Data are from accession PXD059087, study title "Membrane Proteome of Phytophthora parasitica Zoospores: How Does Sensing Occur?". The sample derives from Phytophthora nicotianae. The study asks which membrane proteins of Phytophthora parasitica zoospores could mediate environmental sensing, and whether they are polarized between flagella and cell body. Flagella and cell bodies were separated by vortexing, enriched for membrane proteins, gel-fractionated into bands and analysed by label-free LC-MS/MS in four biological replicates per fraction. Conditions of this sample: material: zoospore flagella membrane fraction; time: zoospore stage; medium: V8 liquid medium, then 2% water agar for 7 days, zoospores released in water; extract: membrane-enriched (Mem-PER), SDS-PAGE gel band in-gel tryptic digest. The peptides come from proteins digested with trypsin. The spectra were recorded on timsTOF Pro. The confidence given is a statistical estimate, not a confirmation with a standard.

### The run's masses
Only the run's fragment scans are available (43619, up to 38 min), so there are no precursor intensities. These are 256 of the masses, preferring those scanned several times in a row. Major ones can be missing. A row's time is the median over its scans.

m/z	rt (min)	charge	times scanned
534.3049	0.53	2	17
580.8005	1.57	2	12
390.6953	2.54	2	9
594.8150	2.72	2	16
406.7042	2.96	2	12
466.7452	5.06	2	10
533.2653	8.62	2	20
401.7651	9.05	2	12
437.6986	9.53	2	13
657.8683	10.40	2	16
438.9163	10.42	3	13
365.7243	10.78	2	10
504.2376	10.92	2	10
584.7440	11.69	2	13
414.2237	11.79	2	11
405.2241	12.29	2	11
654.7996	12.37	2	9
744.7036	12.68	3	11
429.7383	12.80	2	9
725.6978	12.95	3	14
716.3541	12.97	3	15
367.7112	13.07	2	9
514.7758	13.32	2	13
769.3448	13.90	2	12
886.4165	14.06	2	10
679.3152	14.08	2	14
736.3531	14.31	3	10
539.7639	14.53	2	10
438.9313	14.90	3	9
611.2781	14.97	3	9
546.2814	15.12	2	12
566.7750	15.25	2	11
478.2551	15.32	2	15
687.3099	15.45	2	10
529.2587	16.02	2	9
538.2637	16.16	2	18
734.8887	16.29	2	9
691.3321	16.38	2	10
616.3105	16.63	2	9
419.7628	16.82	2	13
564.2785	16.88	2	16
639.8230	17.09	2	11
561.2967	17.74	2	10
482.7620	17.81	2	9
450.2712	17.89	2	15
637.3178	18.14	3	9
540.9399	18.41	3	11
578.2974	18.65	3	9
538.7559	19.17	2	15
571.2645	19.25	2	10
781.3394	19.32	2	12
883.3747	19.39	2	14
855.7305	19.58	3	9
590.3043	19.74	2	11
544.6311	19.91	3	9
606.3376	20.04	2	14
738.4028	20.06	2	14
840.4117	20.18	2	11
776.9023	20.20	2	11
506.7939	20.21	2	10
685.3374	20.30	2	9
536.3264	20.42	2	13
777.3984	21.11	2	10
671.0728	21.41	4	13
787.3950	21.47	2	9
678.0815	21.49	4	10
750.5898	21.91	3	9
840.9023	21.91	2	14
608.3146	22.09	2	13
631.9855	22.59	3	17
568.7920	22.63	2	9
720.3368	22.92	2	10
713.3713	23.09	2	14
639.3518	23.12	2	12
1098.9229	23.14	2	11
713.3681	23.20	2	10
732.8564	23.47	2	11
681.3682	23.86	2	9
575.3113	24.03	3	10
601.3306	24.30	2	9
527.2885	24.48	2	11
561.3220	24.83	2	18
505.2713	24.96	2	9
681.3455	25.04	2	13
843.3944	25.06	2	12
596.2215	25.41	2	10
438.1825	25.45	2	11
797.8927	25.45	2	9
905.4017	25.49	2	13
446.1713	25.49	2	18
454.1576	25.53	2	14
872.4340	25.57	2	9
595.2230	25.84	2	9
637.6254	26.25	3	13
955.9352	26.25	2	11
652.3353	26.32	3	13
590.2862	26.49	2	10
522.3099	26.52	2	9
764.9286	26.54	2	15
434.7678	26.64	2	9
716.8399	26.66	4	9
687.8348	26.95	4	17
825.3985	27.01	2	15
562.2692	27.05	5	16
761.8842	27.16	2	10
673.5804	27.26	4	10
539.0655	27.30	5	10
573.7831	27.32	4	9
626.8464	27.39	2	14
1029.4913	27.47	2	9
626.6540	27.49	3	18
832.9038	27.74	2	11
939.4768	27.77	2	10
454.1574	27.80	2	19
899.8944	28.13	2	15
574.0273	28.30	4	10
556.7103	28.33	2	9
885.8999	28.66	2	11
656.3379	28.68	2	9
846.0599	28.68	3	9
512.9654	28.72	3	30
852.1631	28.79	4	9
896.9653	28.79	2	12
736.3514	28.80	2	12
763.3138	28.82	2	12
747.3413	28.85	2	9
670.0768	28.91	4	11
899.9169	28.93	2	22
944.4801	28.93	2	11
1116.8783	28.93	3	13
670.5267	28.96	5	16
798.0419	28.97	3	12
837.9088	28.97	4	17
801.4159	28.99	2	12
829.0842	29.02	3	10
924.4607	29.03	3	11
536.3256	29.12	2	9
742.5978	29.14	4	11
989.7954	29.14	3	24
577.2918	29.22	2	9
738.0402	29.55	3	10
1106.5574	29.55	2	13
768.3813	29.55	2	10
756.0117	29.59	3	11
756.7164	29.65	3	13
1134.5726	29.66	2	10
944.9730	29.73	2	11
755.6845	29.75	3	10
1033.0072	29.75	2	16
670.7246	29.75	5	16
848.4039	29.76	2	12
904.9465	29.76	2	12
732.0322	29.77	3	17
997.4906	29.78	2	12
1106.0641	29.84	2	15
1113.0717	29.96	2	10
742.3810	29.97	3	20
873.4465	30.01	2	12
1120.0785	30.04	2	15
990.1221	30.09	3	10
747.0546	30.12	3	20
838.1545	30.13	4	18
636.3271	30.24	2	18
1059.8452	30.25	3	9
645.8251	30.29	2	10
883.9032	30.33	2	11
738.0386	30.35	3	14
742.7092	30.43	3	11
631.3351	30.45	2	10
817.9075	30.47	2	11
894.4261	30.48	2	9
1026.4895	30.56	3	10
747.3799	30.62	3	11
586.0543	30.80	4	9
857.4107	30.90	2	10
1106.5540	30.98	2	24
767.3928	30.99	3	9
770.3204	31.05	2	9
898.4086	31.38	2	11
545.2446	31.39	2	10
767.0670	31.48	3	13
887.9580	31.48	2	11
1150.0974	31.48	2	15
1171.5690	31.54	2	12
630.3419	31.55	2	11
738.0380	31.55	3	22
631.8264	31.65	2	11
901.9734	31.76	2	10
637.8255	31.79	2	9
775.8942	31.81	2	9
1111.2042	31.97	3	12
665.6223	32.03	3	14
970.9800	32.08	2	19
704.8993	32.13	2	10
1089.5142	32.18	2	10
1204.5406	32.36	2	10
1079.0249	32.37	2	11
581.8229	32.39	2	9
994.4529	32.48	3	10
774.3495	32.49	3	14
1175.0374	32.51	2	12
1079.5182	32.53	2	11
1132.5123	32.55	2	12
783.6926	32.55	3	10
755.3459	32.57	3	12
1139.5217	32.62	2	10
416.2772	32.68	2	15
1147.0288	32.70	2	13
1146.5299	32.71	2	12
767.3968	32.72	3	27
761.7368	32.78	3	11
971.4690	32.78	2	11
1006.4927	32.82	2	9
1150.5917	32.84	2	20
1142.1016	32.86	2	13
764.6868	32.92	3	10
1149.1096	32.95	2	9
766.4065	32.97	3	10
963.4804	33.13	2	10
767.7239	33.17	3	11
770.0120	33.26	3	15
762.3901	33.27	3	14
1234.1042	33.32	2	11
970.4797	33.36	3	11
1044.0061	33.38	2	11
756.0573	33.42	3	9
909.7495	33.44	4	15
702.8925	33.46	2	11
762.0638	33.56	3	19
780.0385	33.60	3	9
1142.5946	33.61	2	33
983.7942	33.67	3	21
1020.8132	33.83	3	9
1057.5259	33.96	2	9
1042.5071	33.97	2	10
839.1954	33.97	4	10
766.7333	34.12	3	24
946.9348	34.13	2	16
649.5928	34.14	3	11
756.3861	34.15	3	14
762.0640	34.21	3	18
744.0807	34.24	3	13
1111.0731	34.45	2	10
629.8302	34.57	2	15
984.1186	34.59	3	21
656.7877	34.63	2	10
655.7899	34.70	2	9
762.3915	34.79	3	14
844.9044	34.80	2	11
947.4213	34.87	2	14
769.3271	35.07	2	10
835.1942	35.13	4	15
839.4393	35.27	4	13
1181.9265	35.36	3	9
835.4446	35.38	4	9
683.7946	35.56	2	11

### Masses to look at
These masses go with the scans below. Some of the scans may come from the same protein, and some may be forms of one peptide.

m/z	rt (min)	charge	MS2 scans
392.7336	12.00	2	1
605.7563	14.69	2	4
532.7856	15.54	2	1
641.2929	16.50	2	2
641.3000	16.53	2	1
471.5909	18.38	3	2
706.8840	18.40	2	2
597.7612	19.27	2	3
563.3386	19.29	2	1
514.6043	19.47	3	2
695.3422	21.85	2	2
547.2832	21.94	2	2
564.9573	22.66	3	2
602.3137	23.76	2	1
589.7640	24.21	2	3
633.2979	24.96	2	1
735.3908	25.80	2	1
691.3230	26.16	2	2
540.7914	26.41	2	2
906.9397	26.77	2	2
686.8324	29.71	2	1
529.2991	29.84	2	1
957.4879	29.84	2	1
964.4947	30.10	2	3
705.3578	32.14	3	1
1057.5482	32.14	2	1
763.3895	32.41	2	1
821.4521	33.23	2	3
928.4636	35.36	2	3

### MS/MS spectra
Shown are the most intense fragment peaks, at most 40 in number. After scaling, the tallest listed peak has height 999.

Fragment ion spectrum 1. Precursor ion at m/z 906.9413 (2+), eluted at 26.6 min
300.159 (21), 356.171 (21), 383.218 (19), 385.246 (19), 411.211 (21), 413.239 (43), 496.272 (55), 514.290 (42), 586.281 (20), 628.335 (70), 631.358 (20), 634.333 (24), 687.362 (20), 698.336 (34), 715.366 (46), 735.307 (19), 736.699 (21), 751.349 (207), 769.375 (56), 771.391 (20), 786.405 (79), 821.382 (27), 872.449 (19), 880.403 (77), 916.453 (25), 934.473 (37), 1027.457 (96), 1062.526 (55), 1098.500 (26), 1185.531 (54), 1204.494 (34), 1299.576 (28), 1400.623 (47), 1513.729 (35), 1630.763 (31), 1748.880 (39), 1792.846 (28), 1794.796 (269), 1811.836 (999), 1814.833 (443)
First choice: VAEITNSAFEPASM(ox)MAK [about even, 45%] or VAEITNSAFEPASMM(ox)AK [about even, 40%]
These differ only in where the modification sits.
Source protein: Tubulin alpha chain (AM588_10004320, A0A0W8DC56)
Assignments, taking the likeliest candidate: 300.159 [b3], 385.246 [a4], 413.239 [b4], 496.272 [b5-H2O], 514.290 [b5], 628.335 [b6], 698.336 [b7-NH3], 715.366 [b7], 751.349 [y7], 769.375 [b8-NH3], 786.405 [b8], 880.403 [y8], 916.453 [b9-NH3], 1027.457 [y9], 1062.526 [b10], 1098.500 [y10], 1185.531 [y11], 1299.576 [y12], 1400.623 [y13], 1513.729 [y14]

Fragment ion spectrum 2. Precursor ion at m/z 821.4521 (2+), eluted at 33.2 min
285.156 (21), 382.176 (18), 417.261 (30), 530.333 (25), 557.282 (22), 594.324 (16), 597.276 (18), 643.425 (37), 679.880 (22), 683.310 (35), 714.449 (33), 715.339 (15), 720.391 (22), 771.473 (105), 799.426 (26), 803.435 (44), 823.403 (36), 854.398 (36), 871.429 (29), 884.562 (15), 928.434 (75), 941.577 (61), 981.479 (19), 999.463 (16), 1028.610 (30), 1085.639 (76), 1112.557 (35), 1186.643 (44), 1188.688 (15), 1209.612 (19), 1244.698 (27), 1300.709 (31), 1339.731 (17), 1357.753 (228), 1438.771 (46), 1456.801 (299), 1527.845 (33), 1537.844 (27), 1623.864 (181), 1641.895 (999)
First choice: NAVGGGTGSGLGALLLER [almost certain, 99%]
Source protein: Tubulin alpha chain (AM588_10004320, A0A0W8DC56)
Assignments: 285.156 [b3], 382.176 [b5-NH3], 530.333 [y4], 643.425 [y5], 683.310 [b9-H2O], 714.449 [y6], 720.391 [y16-NH3++], 771.473 [y7], 854.398 [b11-NH3], 871.429 [b11], 884.562 [y8], 928.434 [b12], 941.577 [y9], 981.479 [b13-H2O], 1028.610 [y10], 1085.639 [y11], 1112.557 [b14], 1300.709 [y14], 1339.731 [y15-H2O], 1357.753 [y15], 1456.801 [y16], 1527.845 [y17], 1641.895 [precursor]

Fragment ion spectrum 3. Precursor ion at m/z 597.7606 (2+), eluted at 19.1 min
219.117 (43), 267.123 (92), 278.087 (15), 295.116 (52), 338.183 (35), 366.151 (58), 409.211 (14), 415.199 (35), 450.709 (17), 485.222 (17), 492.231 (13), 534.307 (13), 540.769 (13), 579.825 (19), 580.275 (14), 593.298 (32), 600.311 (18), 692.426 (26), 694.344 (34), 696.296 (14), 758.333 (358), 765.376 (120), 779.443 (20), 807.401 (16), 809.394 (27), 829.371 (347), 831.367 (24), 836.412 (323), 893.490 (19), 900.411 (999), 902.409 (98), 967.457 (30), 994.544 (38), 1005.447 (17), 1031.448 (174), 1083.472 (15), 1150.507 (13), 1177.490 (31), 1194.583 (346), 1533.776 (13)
First choice: YMAAC(cam)LM(ox)YR [almost certain, 99%]
Source protein: Tubulin alpha chain (AM588_10004320, A0A0W8DC56)
Assignments: 295.116 [b2], 338.183 [y2], 366.151 [b3], 450.709 [y7++], 485.222 [y3], 534.307 [y4-CH4SO], 758.333 [y5], 765.376 [y6-CH4SO], 829.371 [y6], 836.412 [y7-CH4SO], 900.411 [y7], 967.457 [y8-CH4SO], 1031.448 [y8]

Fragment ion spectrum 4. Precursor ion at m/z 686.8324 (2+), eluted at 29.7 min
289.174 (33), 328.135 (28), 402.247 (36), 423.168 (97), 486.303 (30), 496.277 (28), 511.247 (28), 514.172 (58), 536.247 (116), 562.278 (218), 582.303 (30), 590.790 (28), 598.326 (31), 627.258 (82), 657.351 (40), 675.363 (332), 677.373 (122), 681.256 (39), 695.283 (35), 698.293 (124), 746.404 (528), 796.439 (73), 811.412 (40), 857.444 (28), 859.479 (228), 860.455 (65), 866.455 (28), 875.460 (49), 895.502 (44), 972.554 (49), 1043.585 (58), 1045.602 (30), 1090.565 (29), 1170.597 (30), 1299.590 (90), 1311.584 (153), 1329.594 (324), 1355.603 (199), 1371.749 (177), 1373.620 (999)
First choice: (pyro)-QQNC(cam)LALC(cam)INR [almost certain, 99%]
Source protein: Mitochondrial import inner membrane translocase subunit (AM587_10011161, A0A0W8BY24)
Assignments: 402.247 [y3], 514.172 [b4], 562.278 [y4], 627.258 [b5], 675.363 [y5], 698.293 [b6], 746.404 [y6], 859.479 [y7]

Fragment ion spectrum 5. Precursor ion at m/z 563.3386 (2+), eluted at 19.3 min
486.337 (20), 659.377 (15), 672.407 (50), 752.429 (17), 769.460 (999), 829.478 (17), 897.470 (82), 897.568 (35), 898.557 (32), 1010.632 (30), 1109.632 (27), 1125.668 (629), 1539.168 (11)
First choice: DLKPGEVLVR [almost certain, 99%]
Source protein: alcohol dehydrogenase (L917_00526, W2M0F0)
Assignments: 486.337 [y4], 672.407 [y6], 752.429 [y7-NH3], 769.460 [y7], 897.568 [y8], 1010.632 [y9], 1125.668 [precursor]

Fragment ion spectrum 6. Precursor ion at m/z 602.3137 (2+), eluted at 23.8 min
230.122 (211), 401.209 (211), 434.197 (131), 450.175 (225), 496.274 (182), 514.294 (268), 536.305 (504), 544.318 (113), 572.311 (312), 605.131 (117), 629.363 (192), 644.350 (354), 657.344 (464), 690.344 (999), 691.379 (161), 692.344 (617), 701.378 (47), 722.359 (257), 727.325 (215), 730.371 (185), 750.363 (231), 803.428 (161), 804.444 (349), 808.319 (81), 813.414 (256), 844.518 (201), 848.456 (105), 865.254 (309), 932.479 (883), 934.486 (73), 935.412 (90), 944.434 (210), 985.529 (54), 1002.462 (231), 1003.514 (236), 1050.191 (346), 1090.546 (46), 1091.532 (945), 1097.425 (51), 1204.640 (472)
First choice: LSAEITDLGER [almost certain, 99%]
Source protein: Uncharacterized protein (L914_11856, W2N438)
Assignments: 401.209 [b4], 496.274 [b5-H2O], 514.294 [b5], 690.344 [y6], 730.371 [b7], 803.428 [y7], 932.479 [y8], 1003.514 [y9], 1090.546 [y10]

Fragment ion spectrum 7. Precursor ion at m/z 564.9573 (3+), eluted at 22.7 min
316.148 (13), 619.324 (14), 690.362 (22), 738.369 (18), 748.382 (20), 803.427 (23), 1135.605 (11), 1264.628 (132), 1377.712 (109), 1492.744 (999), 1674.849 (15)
First choice: SLDIERPTYTNLN(deam)R [about even, 40%] or SLDIERPTYTN(deam)LNR [less likely, 35%]
These differ only in where the modification sits.
Source protein: Tubulin alpha chain (AM588_10004320, A0A0W8DC56), if the peptide is right
Assignments, taking the likeliest candidate: 316.148 [b3], 738.369 [y12-NH3++], 803.427 [y13++], 1135.605 [y9], 1264.628 [y10], 1377.712 [y11], 1492.744 [y12]

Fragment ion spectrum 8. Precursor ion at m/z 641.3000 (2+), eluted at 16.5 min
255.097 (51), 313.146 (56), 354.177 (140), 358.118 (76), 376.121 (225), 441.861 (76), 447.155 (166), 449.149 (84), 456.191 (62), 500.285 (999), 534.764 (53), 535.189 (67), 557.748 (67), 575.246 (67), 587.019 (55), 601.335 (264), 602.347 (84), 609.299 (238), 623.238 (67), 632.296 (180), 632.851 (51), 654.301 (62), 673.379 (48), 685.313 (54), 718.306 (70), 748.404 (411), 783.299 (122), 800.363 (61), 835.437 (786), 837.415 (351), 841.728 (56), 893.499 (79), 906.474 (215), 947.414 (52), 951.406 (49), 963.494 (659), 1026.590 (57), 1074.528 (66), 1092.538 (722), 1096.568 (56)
First choice: (ac)-M(ox)EGASFTPQQK [almost certain, 99%]
Source protein: Mitochondrial import inner membrane translocase subunit (AM587_10011161, A0A0W8BY24)
Assignments: 255.097 [b2-CH4SO], 354.177 [PQQ internal], 376.121 [b3], 447.155 [b4], 500.285 [y4], 601.335 [y5], 609.299 [precursor-CH4SO++], 632.296 [precursor-H2O++], 718.306 [b7-CH4SO], 748.404 [y6], 835.437 [y7], 906.474 [y8], 963.494 [y9], 1074.528 [y10-H2O], 1092.538 [y10]

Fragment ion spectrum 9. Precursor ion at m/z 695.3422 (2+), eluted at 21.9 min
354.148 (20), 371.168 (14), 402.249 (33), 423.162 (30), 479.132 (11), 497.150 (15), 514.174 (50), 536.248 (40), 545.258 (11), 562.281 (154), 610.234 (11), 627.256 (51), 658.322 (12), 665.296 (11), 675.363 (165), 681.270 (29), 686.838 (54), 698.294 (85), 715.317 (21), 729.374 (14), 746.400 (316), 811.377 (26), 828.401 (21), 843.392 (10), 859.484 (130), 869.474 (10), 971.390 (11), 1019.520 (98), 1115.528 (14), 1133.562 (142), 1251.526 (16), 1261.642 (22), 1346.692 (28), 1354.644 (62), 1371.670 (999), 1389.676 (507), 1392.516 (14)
Against scan 4, this peptide measures about 17.02 Da heavier. Recurring here: that scan's y3, y4, y5, y6 and y7. Moved by the same mass: that scan's b6 to 715.317.
First choice: QQNC(cam)LALC(cam)INR [almost certain, 99%]
Source protein: Mitochondrial import inner membrane translocase subunit (AM587_10011161, A0A0W8BY24)
Assignments: 371.168 [b3], 402.249 [y3], 514.174 [b4-NH3], 545.258 [y4-NH3], 562.281 [y4], 627.256 [b5-NH3], 658.322 [y5-NH3], 675.363 [y5], 686.838 [precursor-NH3++], 698.294 [b6-NH3], 715.317 [b6], 729.374 [y6-NH3], 746.400 [y6], 811.377 [b7-NH3], 828.401 [b7], 859.484 [y7], 971.390 [b8-NH3], 1019.520 [y8], 1133.562 [y9], 1389.676 [precursor]

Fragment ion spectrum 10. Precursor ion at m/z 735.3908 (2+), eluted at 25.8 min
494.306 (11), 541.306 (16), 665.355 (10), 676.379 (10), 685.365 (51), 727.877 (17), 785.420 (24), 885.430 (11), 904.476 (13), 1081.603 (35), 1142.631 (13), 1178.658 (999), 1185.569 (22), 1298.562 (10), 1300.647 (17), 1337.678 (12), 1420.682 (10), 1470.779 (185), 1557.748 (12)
First choice: YQPPTVVPGGDLAR [about even, 60%]
Source protein: Tubulin alpha chain (AM588_10004320, A0A0W8DC56), if the peptide is right
Assignments: 541.306 [y11++], 685.365 [y7], 785.420 [b7], 1081.603 [y11], 1178.658 [y12]

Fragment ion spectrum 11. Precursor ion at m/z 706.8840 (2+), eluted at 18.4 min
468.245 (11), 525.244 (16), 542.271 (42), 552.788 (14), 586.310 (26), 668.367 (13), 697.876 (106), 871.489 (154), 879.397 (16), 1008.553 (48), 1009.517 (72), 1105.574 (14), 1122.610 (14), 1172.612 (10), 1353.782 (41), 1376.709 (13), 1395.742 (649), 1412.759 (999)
First choice: QLYHPEQIISGK [highly likely, 90%]
Source protein: Tubulin alpha chain (AM588_10004320, A0A0W8DC56)
Assignments: 468.245 [PEQI internal], 525.244 [b4-NH3], 542.271 [b4], 552.788 [b9-H2O++], 586.310 [y10++], 668.367 [PEQIIS internal], 697.876 [precursor-H2O++], 871.489 [y8], 879.397 [b7-NH3], 1008.553 [y9], 1009.517 [b8], 1105.574 [b9-NH3], 1122.610 [b9], 1412.759 [precursor]

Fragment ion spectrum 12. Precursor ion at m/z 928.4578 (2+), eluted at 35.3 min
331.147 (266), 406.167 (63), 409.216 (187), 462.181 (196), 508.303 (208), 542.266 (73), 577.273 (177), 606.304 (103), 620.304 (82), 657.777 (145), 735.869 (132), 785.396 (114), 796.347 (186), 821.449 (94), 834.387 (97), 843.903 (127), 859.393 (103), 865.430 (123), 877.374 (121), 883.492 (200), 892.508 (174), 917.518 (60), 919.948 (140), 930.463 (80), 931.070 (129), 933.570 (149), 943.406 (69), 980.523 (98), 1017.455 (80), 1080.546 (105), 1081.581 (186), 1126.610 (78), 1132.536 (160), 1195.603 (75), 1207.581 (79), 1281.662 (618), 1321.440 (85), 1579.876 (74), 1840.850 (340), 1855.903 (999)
First choice: AVC(cam)MISNTSAIAEVFSR [highly likely, 90%]
Source protein: Tubulin alpha chain (AM588_10004320, A0A0W8DC56)
Assignments: 331.147 [b3], 409.216 [y3], 462.181 [b4], 620.304 [y5-NH3], 821.449 [y7], 834.387 [y15-H2O++], 859.393 [b8-H2O], 877.374 [b8], 919.948 [precursor-NH3++], 1017.455 [b10-H2O], 1281.662 [y12], 1855.903 [precursor]

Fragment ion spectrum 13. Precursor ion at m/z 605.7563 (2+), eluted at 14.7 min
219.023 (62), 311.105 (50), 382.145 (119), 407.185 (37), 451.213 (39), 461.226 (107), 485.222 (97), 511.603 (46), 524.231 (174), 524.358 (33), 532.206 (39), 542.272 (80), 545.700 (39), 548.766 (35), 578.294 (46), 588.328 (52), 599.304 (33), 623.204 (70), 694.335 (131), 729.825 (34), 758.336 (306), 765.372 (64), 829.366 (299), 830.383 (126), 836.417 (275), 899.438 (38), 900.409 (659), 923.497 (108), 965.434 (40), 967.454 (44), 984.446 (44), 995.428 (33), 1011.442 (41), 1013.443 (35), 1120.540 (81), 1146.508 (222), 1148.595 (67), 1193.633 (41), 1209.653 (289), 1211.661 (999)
Against scan 3, this peptide measures about 15.99 Da heavier. Shared peaks include scan 3's y3, y5, y6 and y7. Moved by the same mass: that scan's b2 to 311.105, b3 to 382.145.
First choice: YM(ox)AAC(cam)LM(ox)YR [almost certain, 99%]
Source protein: Tubulin alpha chain (AM588_10004320, A0A0W8DC56)
Assignments: 311.105 [b2], 382.145 [b3], 485.222 [y3], 524.231 [y8++], 694.335 [y5-CH4SO], 758.336 [y5], 765.372 [y6-CH4SO], 829.366 [y6], 836.417 [y7-CH4SO], 900.409 [y7]

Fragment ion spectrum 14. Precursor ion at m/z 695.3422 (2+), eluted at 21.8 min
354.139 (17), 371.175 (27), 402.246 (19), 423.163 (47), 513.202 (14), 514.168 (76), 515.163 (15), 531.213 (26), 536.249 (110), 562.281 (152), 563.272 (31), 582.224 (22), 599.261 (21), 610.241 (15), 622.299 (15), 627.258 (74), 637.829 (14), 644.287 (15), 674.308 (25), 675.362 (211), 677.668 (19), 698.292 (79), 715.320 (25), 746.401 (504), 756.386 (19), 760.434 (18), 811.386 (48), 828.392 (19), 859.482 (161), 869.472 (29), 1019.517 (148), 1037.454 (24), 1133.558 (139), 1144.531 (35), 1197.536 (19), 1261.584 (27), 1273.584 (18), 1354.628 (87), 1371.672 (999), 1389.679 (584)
The same precursor as scan 9 and at about the same time. The peaks in common include scan 9's b6, y3, y4, y5, y6, y7, y8 and y9.
First choice: QQNC(cam)LALC(cam)INR [almost certain, 99%]
Source protein: Mitochondrial import inner membrane translocase subunit (AM587_10011161, A0A0W8BY24)
Assignments: 354.139 [b3-NH3], 402.246 [y3], 514.168 [b4-NH3], 562.281 [y4], 627.258 [b5-NH3], 644.287 [b5], 675.362 [y5], 698.292 [b6-NH3], 715.320 [b6], 746.401 [y6], 811.386 [b7-NH3], 859.482 [y7], 1019.517 [y8], 1133.558 [y9], 1389.679 [precursor]

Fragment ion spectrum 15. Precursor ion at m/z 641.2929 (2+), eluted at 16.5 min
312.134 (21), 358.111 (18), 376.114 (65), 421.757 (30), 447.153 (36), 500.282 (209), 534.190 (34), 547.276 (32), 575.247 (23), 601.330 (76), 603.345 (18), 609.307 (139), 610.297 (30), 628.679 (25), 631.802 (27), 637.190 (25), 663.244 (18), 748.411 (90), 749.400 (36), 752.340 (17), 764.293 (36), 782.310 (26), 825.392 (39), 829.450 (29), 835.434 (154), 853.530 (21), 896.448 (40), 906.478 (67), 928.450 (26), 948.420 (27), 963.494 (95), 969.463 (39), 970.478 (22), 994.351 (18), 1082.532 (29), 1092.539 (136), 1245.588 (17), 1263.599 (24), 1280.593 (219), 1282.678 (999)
Same precursor as scan 8 and at about the same time. Recurring here: scan 8's b4, y4, y5, y6, y7, y8, y9 and y10.
First choice: (ac)-M(ox)EGASFTPQQK [almost certain, 99%]
Source protein: Mitochondrial import inner membrane translocase subunit (AM587_10011161, A0A0W8BY24)
Assignments: 358.111 [b3-H2O], 376.114 [b3], 447.153 [b4], 500.282 [y4], 534.190 [b5], 601.330 [y5], 663.244 [b6-H2O], 748.411 [y6], 764.293 [b7-H2O], 782.310 [b7], 835.434 [y7], 906.478 [y8], 963.494 [y9], 1092.539 [y10]

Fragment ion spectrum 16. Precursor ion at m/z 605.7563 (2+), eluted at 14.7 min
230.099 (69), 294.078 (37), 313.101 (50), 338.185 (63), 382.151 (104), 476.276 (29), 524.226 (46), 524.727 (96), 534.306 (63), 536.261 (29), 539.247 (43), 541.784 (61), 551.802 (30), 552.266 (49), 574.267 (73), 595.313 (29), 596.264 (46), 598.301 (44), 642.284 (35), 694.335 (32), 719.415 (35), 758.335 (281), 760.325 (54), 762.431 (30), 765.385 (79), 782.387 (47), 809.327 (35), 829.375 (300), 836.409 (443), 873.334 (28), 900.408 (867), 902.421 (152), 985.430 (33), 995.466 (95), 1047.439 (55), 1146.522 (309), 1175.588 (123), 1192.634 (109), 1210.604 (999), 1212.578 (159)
The same precursor as scan 13 and at about the same time. The peaks in common include scan 13's y5, y6, y7 and y8++.
First choice: YM(ox)AAC(cam)LM(ox)YR [almost certain, 99%]
Source protein: Tubulin alpha chain (AM588_10004320, A0A0W8DC56)
Assignments: 338.185 [y2], 524.226 [y8++], 534.306 [y4-CH4SO], 598.301 [y4], 694.335 [y5-CH4SO], 758.335 [y5], 829.375 [y6], 836.409 [y7-CH4SO], 873.334 [b7], 900.408 [y7], 1047.439 [y8]

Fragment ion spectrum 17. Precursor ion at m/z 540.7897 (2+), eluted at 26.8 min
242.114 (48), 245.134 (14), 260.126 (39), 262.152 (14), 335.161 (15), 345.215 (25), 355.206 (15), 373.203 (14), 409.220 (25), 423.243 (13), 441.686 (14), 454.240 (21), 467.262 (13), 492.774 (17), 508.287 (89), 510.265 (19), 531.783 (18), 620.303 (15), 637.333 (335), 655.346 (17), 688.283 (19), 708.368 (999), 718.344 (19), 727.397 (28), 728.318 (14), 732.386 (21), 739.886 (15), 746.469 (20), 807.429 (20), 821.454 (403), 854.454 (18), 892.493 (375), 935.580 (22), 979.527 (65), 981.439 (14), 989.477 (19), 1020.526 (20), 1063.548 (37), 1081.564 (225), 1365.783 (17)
First choice: TSAIAEVFSR [almost certain, 99%]
Source protein: Tubulin alpha chain (AM588_10004320, A0A0W8DC56)
Assignments: 242.114 [b3-H2O], 260.126 [b3], 262.152 [y2], 345.215 [a4], 373.203 [b4], 409.220 [y3], 508.287 [y4], 531.783 [precursor-H2O++], 620.303 [y5-NH3], 637.333 [y5], 708.368 [y6], 821.454 [y7], 892.493 [y8], 979.527 [y9]

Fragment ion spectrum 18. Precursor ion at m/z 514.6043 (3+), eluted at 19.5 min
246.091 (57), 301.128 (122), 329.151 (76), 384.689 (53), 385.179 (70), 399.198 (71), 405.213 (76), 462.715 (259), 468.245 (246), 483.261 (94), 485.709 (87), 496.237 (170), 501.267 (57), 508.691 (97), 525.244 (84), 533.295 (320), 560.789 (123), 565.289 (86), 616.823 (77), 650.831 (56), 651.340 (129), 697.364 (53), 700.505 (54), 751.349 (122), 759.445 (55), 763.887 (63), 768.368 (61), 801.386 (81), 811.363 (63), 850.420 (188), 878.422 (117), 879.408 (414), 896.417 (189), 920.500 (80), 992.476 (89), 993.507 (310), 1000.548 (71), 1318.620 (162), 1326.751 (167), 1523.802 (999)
First choice: QLYHPEQIISGKE [almost certain, 99%]
Source protein: Tubulin alpha chain (AM588_10004320, A0A0W8DC56)
Assignments: 384.689 [b6++], 405.213 [b3], 468.245 [PEQI internal], 525.244 [b4-NH3], 533.295 [y5], 560.789 [y10-NH3++], 650.831 [y11++], 751.349 [b6-NH3], 768.368 [b6], 878.422 [b7-H2O], 879.408 [b7-NH3], 896.417 [b7], 992.476 [b8-NH3], 1000.548 [y9]

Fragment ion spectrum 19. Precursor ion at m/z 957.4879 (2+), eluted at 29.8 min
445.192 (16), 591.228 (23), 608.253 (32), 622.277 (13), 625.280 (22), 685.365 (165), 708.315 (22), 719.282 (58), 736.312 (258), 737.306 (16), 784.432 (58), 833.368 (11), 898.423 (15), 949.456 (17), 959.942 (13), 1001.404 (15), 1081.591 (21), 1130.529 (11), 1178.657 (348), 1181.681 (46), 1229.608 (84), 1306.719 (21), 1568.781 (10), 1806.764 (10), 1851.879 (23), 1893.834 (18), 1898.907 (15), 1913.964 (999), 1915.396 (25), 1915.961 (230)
First choice: C(cam)GINYQPPTVVPGGDLAR [highly likely, 90%]
Source protein: Tubulin alpha chain (AM588_10004320, A0A0W8DC56)
Assignments: 445.192 [b4], 591.228 [b5-NH3], 608.253 [b5], 685.365 [y7], 708.315 [a6], 719.282 [b6-NH3], 736.312 [b6], 784.432 [y8], 833.368 [b7], 1081.591 [y11], 1130.529 [b10], 1178.657 [y12], 1229.608 [b11], 1306.719 [y13], 1913.964 [precursor]

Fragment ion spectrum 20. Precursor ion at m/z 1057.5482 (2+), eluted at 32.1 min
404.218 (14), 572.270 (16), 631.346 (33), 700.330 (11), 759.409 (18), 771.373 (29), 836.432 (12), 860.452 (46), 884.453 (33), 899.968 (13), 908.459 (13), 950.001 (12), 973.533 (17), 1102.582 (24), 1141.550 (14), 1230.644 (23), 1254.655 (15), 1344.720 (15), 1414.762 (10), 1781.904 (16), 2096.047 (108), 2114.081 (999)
First choice: SEVQQQALQELTQNLQEK [almost certain, 99%]
Source protein: Mitochondrial import inner membrane translocase subunit (AM587_10011161, A0A0W8BY24)
Assignments: 404.218 [y3], 572.270 [b5], 631.346 [y5], 700.330 [b6], 759.409 [y6], 771.373 [b7], 860.452 [y7], 884.453 [b8], 899.968 [y15++], 973.533 [y8], 1102.582 [y9], 1141.550 [b10], 1230.644 [y10], 1254.655 [b11], 1414.762 [y12], 1781.904 [y15-NH3], 2114.081 [precursor]

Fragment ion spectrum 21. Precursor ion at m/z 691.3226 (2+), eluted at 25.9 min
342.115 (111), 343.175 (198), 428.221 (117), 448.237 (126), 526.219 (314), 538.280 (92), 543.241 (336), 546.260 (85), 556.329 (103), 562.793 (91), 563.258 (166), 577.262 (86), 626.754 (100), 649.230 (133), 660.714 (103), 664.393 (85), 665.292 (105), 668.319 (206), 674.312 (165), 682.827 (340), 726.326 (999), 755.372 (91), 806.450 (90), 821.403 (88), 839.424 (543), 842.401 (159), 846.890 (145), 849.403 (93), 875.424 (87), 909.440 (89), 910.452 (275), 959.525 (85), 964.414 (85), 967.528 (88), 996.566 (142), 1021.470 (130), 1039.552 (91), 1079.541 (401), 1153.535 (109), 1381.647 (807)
First choice: LDNEAIYDIC(cam)R [almost certain, 99%]
Source protein: Tubulin alpha chain (AM588_10004320, A0A0W8DC56)
Assignments: 448.237 [y3], 526.219 [b5-NH3], 543.241 [b5], 563.258 [y4], 577.262 [y9++], 726.326 [y5], 821.403 [y6-H2O], 839.424 [y6], 910.452 [y7], 1021.470 [y8-H2O], 1153.535 [y9], 1381.647 [precursor]

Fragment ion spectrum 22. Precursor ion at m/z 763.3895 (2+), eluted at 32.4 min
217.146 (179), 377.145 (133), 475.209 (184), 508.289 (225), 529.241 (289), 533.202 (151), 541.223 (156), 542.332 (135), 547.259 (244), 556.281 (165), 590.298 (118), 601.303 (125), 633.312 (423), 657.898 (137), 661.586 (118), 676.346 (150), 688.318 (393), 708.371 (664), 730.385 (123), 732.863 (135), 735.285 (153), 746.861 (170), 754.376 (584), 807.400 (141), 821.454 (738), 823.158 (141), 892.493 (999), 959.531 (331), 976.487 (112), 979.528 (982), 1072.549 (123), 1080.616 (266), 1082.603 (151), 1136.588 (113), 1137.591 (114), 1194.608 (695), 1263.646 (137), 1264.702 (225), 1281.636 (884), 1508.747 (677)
Against scan 17, the neutral mass is about 445.20 Da heavier. Shared peaks include that scan's y4, y6, y7, y8 and y9.
First choice: MISNTSAIAEVFSR [almost certain, 99%]
Source protein: Tubulin alpha chain (AM588_10004320, A0A0W8DC56)
Assignments: 508.289 [y4], 529.241 [b5-H2O], 547.259 [b5], 708.371 [y6], 754.376 [precursor-H2O++], 821.454 [y7], 892.493 [y8], 979.528 [y9], 1194.608 [y11], 1263.646 [y12-H2O], 1281.636 [y12]

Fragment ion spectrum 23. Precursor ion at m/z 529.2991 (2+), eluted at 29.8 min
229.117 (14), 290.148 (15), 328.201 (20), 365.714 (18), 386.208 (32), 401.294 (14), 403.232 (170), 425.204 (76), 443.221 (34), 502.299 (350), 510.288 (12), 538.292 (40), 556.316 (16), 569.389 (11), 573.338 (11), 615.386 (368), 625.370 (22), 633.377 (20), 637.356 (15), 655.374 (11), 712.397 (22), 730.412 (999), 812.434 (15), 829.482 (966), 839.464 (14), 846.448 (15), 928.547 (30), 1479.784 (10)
First choice: EVVDLVLDR [almost certain, 99%]
Source protein: a variant or close relative of Tubulin alpha chain (AM588_10004320, A0A0W8DC56)
Assignments: 229.117 [b2], 290.148 [y2], 365.714 [y6++], 386.208 [y3-NH3], 403.232 [y3], 425.204 [b4-H2O], 443.221 [b4], 502.299 [y4], 538.292 [b5-H2O], 615.386 [y5], 637.356 [b6-H2O], 655.374 [b6], 712.397 [y6-H2O], 730.412 [y6], 829.482 [y7], 928.547 [y8]

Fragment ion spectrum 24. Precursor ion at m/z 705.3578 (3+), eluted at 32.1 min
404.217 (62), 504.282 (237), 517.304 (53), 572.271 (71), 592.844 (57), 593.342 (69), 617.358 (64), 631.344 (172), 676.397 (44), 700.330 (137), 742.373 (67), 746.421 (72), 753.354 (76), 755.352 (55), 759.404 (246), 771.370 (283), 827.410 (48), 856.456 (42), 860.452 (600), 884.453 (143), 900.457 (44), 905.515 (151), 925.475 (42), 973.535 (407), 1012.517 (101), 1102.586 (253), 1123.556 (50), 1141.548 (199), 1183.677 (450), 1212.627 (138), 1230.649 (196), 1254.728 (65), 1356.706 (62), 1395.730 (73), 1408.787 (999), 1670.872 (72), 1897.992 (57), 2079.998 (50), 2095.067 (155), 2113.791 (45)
The same neutral mass as scan 20, at another charge and at about the same time. Shared peaks include that scan's b10, y3, y5, y6, y7, y8, y9 and y10.
First choice: SEVQQQALQELTQNLQEK [highly likely, 90%]
Source protein: Mitochondrial import inner membrane translocase subunit (AM587_10011161, A0A0W8BY24)
Assignments: 404.217 [y3], 517.304 [y4], 572.271 [b5], 631.344 [y5], 700.330 [b6], 742.373 [y6-NH3], 753.354 [b7-H2O], 759.404 [y6], 771.370 [b7], 856.456 [a8], 860.452 [y7], 884.453 [b8], 973.535 [y8], 1012.517 [b9], 1102.586 [y9], 1123.556 [b10-H2O], 1141.548 [b10], 1212.627 [y10-H2O], 1230.649 [y10], 1670.872 [y14], 1897.992 [y16]

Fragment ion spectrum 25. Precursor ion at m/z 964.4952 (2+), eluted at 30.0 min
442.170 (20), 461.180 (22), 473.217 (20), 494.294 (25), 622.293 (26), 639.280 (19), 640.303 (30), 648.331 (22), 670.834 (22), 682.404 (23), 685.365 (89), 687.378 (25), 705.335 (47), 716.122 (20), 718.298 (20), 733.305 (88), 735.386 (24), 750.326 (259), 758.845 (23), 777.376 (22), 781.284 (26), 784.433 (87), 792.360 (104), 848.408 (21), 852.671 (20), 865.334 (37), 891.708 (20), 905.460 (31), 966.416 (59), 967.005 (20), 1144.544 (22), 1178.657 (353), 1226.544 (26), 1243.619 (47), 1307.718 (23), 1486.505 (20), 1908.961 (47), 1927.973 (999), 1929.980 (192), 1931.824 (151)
First choice: C(pam)GINYQPPTVVPGGDLAR [less likely, 35%]
Source protein: Tubulin alpha chain (AM588_10004320, A0A0W8DC56), if the peptide is right
Assignments: 685.365 [y7], 733.305 [b6-NH3], 735.386 [y14++], 750.326 [b6], 784.433 [y8], 1144.544 [b10], 1178.657 [y12], 1243.619 [b11], 1927.973 [precursor]

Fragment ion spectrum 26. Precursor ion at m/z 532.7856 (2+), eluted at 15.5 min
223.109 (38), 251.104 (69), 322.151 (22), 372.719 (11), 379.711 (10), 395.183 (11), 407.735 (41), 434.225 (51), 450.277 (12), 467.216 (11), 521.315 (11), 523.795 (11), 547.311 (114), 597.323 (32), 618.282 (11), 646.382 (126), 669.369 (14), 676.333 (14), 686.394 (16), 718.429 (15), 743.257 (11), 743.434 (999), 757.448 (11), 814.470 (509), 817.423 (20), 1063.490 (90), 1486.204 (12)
First choice: SYAPVISAEK [almost certain, 99%]
Source protein: Tubulin alpha chain (AM588_10004320, A0A0W8DC56)
Assignments: 223.109 [a2], 251.104 [b2], 407.735 [y8++], 434.225 [y4], 547.311 [y5], 597.323 [PVISAE internal], 646.382 [y6], 743.434 [y7], 814.470 [y8]

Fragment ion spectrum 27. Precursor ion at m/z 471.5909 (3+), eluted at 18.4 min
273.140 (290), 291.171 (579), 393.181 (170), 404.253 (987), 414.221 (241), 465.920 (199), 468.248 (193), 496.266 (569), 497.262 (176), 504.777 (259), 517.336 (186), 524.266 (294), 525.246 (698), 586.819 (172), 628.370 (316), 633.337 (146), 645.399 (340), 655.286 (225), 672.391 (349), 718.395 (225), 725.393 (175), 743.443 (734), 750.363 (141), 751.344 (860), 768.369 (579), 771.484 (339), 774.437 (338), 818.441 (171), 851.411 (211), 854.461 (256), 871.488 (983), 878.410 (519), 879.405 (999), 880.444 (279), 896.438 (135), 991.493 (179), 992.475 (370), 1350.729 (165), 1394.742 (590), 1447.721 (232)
Compared with scan 18, the neutral mass is about 129.04 Da lighter. The peaks in common include that scan's b6. Shifted by that mass: that scan's y5 to 404.253 (y4 here), y9 to 871.488 (y8 here).
First choice: QLYHPEQIISGK [almost certain, 99%]
Source protein: Tubulin alpha chain (AM588_10004320, A0A0W8DC56)
Assignments: 291.171 [y3], 404.253 [y4], 465.920 [precursor-NH3+++], 468.248 [PEQI internal], 496.266 [y9-NH3++], 504.777 [y9++], 517.336 [y5], 524.266 [b4-H2O], 525.246 [b4-NH3], 628.370 [y6-NH3], 645.399 [y6], 750.363 [b6-H2O], 751.344 [b6-NH3], 768.369 [b6], 774.437 [y7], 854.461 [y8-NH3], 871.488 [y8], 878.410 [b7-H2O], 879.405 [b7-NH3], 896.438 [b7], 991.493 [b8-H2O], 992.475 [b8-NH3]

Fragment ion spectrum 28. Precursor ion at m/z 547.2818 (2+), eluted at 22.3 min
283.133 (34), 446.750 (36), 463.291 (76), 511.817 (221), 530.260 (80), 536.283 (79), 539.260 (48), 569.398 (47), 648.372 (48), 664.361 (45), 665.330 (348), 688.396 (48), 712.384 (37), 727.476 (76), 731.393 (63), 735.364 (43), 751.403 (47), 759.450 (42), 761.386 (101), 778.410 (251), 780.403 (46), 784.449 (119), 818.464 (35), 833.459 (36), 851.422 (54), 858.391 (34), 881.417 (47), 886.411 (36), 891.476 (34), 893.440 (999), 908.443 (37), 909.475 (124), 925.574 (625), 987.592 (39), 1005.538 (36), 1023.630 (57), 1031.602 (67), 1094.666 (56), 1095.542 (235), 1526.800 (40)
First choice: SLDIERPTY [almost certain, 99%]
Source protein: Tubulin alpha chain (AM588_10004320, A0A0W8DC56)
Assignments: 283.133 [y2], 536.283 [y4], 665.330 [y5], 761.386 [y6-NH3], 778.410 [y6], 893.440 [y7]

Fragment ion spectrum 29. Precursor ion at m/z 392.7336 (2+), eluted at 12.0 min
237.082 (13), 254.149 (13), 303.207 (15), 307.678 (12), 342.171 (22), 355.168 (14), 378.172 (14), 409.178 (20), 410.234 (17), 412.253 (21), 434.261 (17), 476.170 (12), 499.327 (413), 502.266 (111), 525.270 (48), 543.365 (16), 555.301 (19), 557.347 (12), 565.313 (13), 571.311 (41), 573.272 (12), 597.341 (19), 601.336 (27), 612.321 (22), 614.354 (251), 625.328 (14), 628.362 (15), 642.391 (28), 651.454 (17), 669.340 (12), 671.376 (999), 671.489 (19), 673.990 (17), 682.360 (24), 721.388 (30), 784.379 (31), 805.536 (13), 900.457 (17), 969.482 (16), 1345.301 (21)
First choice: IGDPVGVK [almost certain, 98%]
Source protein: alcohol dehydrogenase (L917_00526, W2M0F0)
Assignments: 254.149 [PVG internal], 303.207 [y3], 307.678 [y6++], 499.327 [y5], 614.354 [y6], 671.376 [y7]

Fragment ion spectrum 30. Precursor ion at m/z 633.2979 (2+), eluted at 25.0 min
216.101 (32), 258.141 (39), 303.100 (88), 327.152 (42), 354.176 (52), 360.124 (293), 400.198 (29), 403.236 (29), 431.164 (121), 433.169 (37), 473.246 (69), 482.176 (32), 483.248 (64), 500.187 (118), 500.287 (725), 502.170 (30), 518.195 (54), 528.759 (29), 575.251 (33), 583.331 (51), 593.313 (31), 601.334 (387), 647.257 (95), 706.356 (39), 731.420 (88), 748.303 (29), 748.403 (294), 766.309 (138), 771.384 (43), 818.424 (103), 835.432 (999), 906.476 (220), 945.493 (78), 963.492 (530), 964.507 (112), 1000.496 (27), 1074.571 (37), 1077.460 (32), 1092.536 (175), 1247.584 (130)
Relative to scan 15, the neutral mass is about 15.99 Da lighter. Shared peaks include scan 15's y4, y5, y6, y7, y8, y9 and y10. Moved by the same mass: scan 15's b3 to 360.124, b4 to 431.164, b5 to 518.195, b7 to 766.309.
First choice: (ac)-MEGASFTPQQK [almost certain, 99%]
Source protein: Mitochondrial import inner membrane translocase subunit (AM587_10011161, A0A0W8BY24)
Assignments: 216.101 [GAS internal], 258.141 [y2-NH3], 303.100 [b2], 360.124 [b3], 403.236 [y3], 431.164 [b4], 473.246 [y9-H2O++], 500.187 [b5-H2O], 500.287 [y4], 518.195 [b5], 583.331 [y5-H2O], 601.334 [y5], 647.257 [b6-H2O], 748.303 [b7-H2O], 748.403 [y6], 766.309 [b7], 818.424 [y7-NH3], 835.432 [y7], 906.476 [y8], 945.493 [y9-H2O], 963.492 [y9], 1092.536 [y10]

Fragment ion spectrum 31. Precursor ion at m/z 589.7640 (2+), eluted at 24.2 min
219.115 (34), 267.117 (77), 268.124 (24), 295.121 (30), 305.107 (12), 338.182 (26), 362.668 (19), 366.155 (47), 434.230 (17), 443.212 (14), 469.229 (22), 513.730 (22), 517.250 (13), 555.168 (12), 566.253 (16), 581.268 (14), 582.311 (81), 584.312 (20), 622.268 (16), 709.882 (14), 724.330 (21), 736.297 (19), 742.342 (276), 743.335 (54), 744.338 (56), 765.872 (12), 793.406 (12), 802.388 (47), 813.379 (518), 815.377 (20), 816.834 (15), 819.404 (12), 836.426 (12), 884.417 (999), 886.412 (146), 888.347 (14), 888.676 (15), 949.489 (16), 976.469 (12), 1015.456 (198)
Against scan 3, the neutral mass is about 15.99 Da lighter. The peaks in common include scan 3's b3 and y2. Moved by the same mass: that scan's y3 to 469.229, y5 to 742.342, y6 to 813.379, y7 to 884.417, y8 to 1015.456.
First choice: YMAAC(cam)LMYR [almost certain, 99%]
Source protein: Tubulin alpha chain (AM588_10004320, A0A0W8DC56)
Assignments: 267.117 [a2], 338.182 [y2], 366.155 [b3], 469.229 [y3], 582.311 [y4], 742.342 [y5], 813.379 [y6], 884.417 [y7], 1015.456 [y8]

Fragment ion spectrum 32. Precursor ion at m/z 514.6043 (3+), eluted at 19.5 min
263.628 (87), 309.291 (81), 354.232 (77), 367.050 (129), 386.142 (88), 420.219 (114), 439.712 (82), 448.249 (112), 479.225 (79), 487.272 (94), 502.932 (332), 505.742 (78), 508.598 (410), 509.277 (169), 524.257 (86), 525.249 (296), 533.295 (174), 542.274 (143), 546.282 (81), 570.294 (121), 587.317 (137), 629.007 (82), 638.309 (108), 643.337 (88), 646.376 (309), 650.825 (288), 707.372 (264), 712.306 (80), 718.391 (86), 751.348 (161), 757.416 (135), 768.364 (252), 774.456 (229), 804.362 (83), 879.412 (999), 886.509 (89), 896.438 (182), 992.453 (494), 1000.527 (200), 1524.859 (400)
The same precursor as scan 18 and at about the same time. The peaks in common include scan 18's b6, y5, y9 and y11++.
First choice: QLYHPEQIISGKE [almost certain, 99%]
Source protein: Tubulin alpha chain (AM588_10004320, A0A0W8DC56)
Assignments: 439.712 [b7-H2O++], 508.598 [precursor-H2O+++], 524.257 [b4-H2O], 525.249 [b4-NH3], 533.295 [y5], 542.274 [b4], 646.376 [y6], 650.825 [y11++], 707.372 [y12++], 751.348 [b6-NH3], 757.416 [y7-NH3], 768.364 [b6], 879.412 [b7-NH3], 896.438 [b7], 1000.527 [y9]

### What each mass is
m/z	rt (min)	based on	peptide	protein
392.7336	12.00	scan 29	IGDPVGVK	alcohol dehydrogenase (W2M0F0)
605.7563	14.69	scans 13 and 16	YM(ox)AAC(cam)LM(ox)YR	Tubulin alpha chain (A0A0W8DC56)
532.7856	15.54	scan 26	SYAPVISAEK	Tubulin alpha chain (A0A0W8DC56)
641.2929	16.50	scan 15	(ac)-M(ox)EGASFTPQQK	Mitochondrial import inner membrane translocase subunit (A0A0W8BY24)
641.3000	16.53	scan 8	(ac)-M(ox)EGASFTPQQK	Mitochondrial import inner membrane translocase subunit (A0A0W8BY24)
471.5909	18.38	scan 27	QLYHPEQIISGK	Tubulin alpha chain (A0A0W8DC56)
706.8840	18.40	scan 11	QLYHPEQIISGK	Tubulin alpha chain (A0A0W8DC56)
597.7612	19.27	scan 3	YMAAC(cam)LM(ox)YR	Tubulin alpha chain (A0A0W8DC56)
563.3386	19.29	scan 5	DLKPGEVLVR	alcohol dehydrogenase (W2M0F0)
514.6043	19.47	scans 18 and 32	QLYHPEQIISGKE	Tubulin alpha chain (A0A0W8DC56)
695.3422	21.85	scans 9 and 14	QQNC(cam)LALC(cam)INR	Mitochondrial import inner membrane translocase subunit (A0A0W8BY24)
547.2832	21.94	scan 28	SLDIERPTY	Tubulin alpha chain (A0A0W8DC56)
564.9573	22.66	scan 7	SLDIERPTYTNLN(deam)R (only a guess)	Tubulin alpha chain (A0A0W8DC56), if the peptide is right
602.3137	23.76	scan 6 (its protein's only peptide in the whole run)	LSAEITDLGER	Uncharacterized protein (W2N438) (rests on one peptide)
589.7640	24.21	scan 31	YMAAC(cam)LMYR	Tubulin alpha chain (A0A0W8DC56)
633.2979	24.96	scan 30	(ac)-MEGASFTPQQK	Mitochondrial import inner membrane translocase subunit (A0A0W8BY24)
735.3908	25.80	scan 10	YQPPTVVPGGDLAR (uncertain)	Tubulin alpha chain (A0A0W8DC56), if the peptide is right
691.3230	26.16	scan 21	LDNEAIYDIC(cam)R	Tubulin alpha chain (A0A0W8DC56)
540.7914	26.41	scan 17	TSAIAEVFSR	Tubulin alpha chain (A0A0W8DC56)
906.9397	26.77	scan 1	VAEITNSAFEPASM(ox)MAK (site uncertain)	Tubulin alpha chain (A0A0W8DC56)
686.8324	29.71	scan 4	(pyro)-QQNC(cam)LALC(cam)INR	Mitochondrial import inner membrane translocase subunit (A0A0W8BY24)
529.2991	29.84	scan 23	EVVDLVLDR	a variant or close relative of Tubulin alpha chain (A0A0W8DC56)
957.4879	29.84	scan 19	C(cam)GINYQPPTVVPGGDLAR	Tubulin alpha chain (A0A0W8DC56)
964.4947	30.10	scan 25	C(pam)GINYQPPTVVPGGDLAR (only a guess)	Tubulin alpha chain (A0A0W8DC56), if the peptide is right
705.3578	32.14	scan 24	SEVQQQALQELTQNLQEK	Mitochondrial import inner membrane translocase subunit (A0A0W8BY24)
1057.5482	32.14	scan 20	SEVQQQALQELTQNLQEK	Mitochondrial import inner membrane translocase subunit (A0A0W8BY24)
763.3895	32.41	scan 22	MISNTSAIAEVFSR	Tubulin alpha chain (A0A0W8DC56)
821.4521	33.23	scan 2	NAVGGGTGSGLGALLLER	Tubulin alpha chain (A0A0W8DC56)
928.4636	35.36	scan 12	AVC(cam)MISNTSAIAEVFSR	Tubulin alpha chain (A0A0W8DC56)

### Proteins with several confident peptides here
- Scans 1, 2, 3, 11, 12, 13, 16, 17, 18, 19, 21, 22, 23, 26, 27, 28, 31 and 32: 13 peptides of Tubulin alpha chain (AM588_10004320, A0A0W8DC56) or of its close relatives. Scans 7, 10 and 25 may belong here too.
- Scans 4, 8, 9, 14, 15, 20, 24 and 30: 3 peptides of Mitochondrial import inner membrane translocase subunit (AM587_10011161, A0A0W8BY24). These scans cover residues 1-11, 20-37 and 54-64 of its 97 residues.
- Scans 5 and 29: 2 peptides of alcohol dehydrogenase (L917_00526, W2M0F0). These scans cover residues 92-101 and 150-157 of its 412 residues.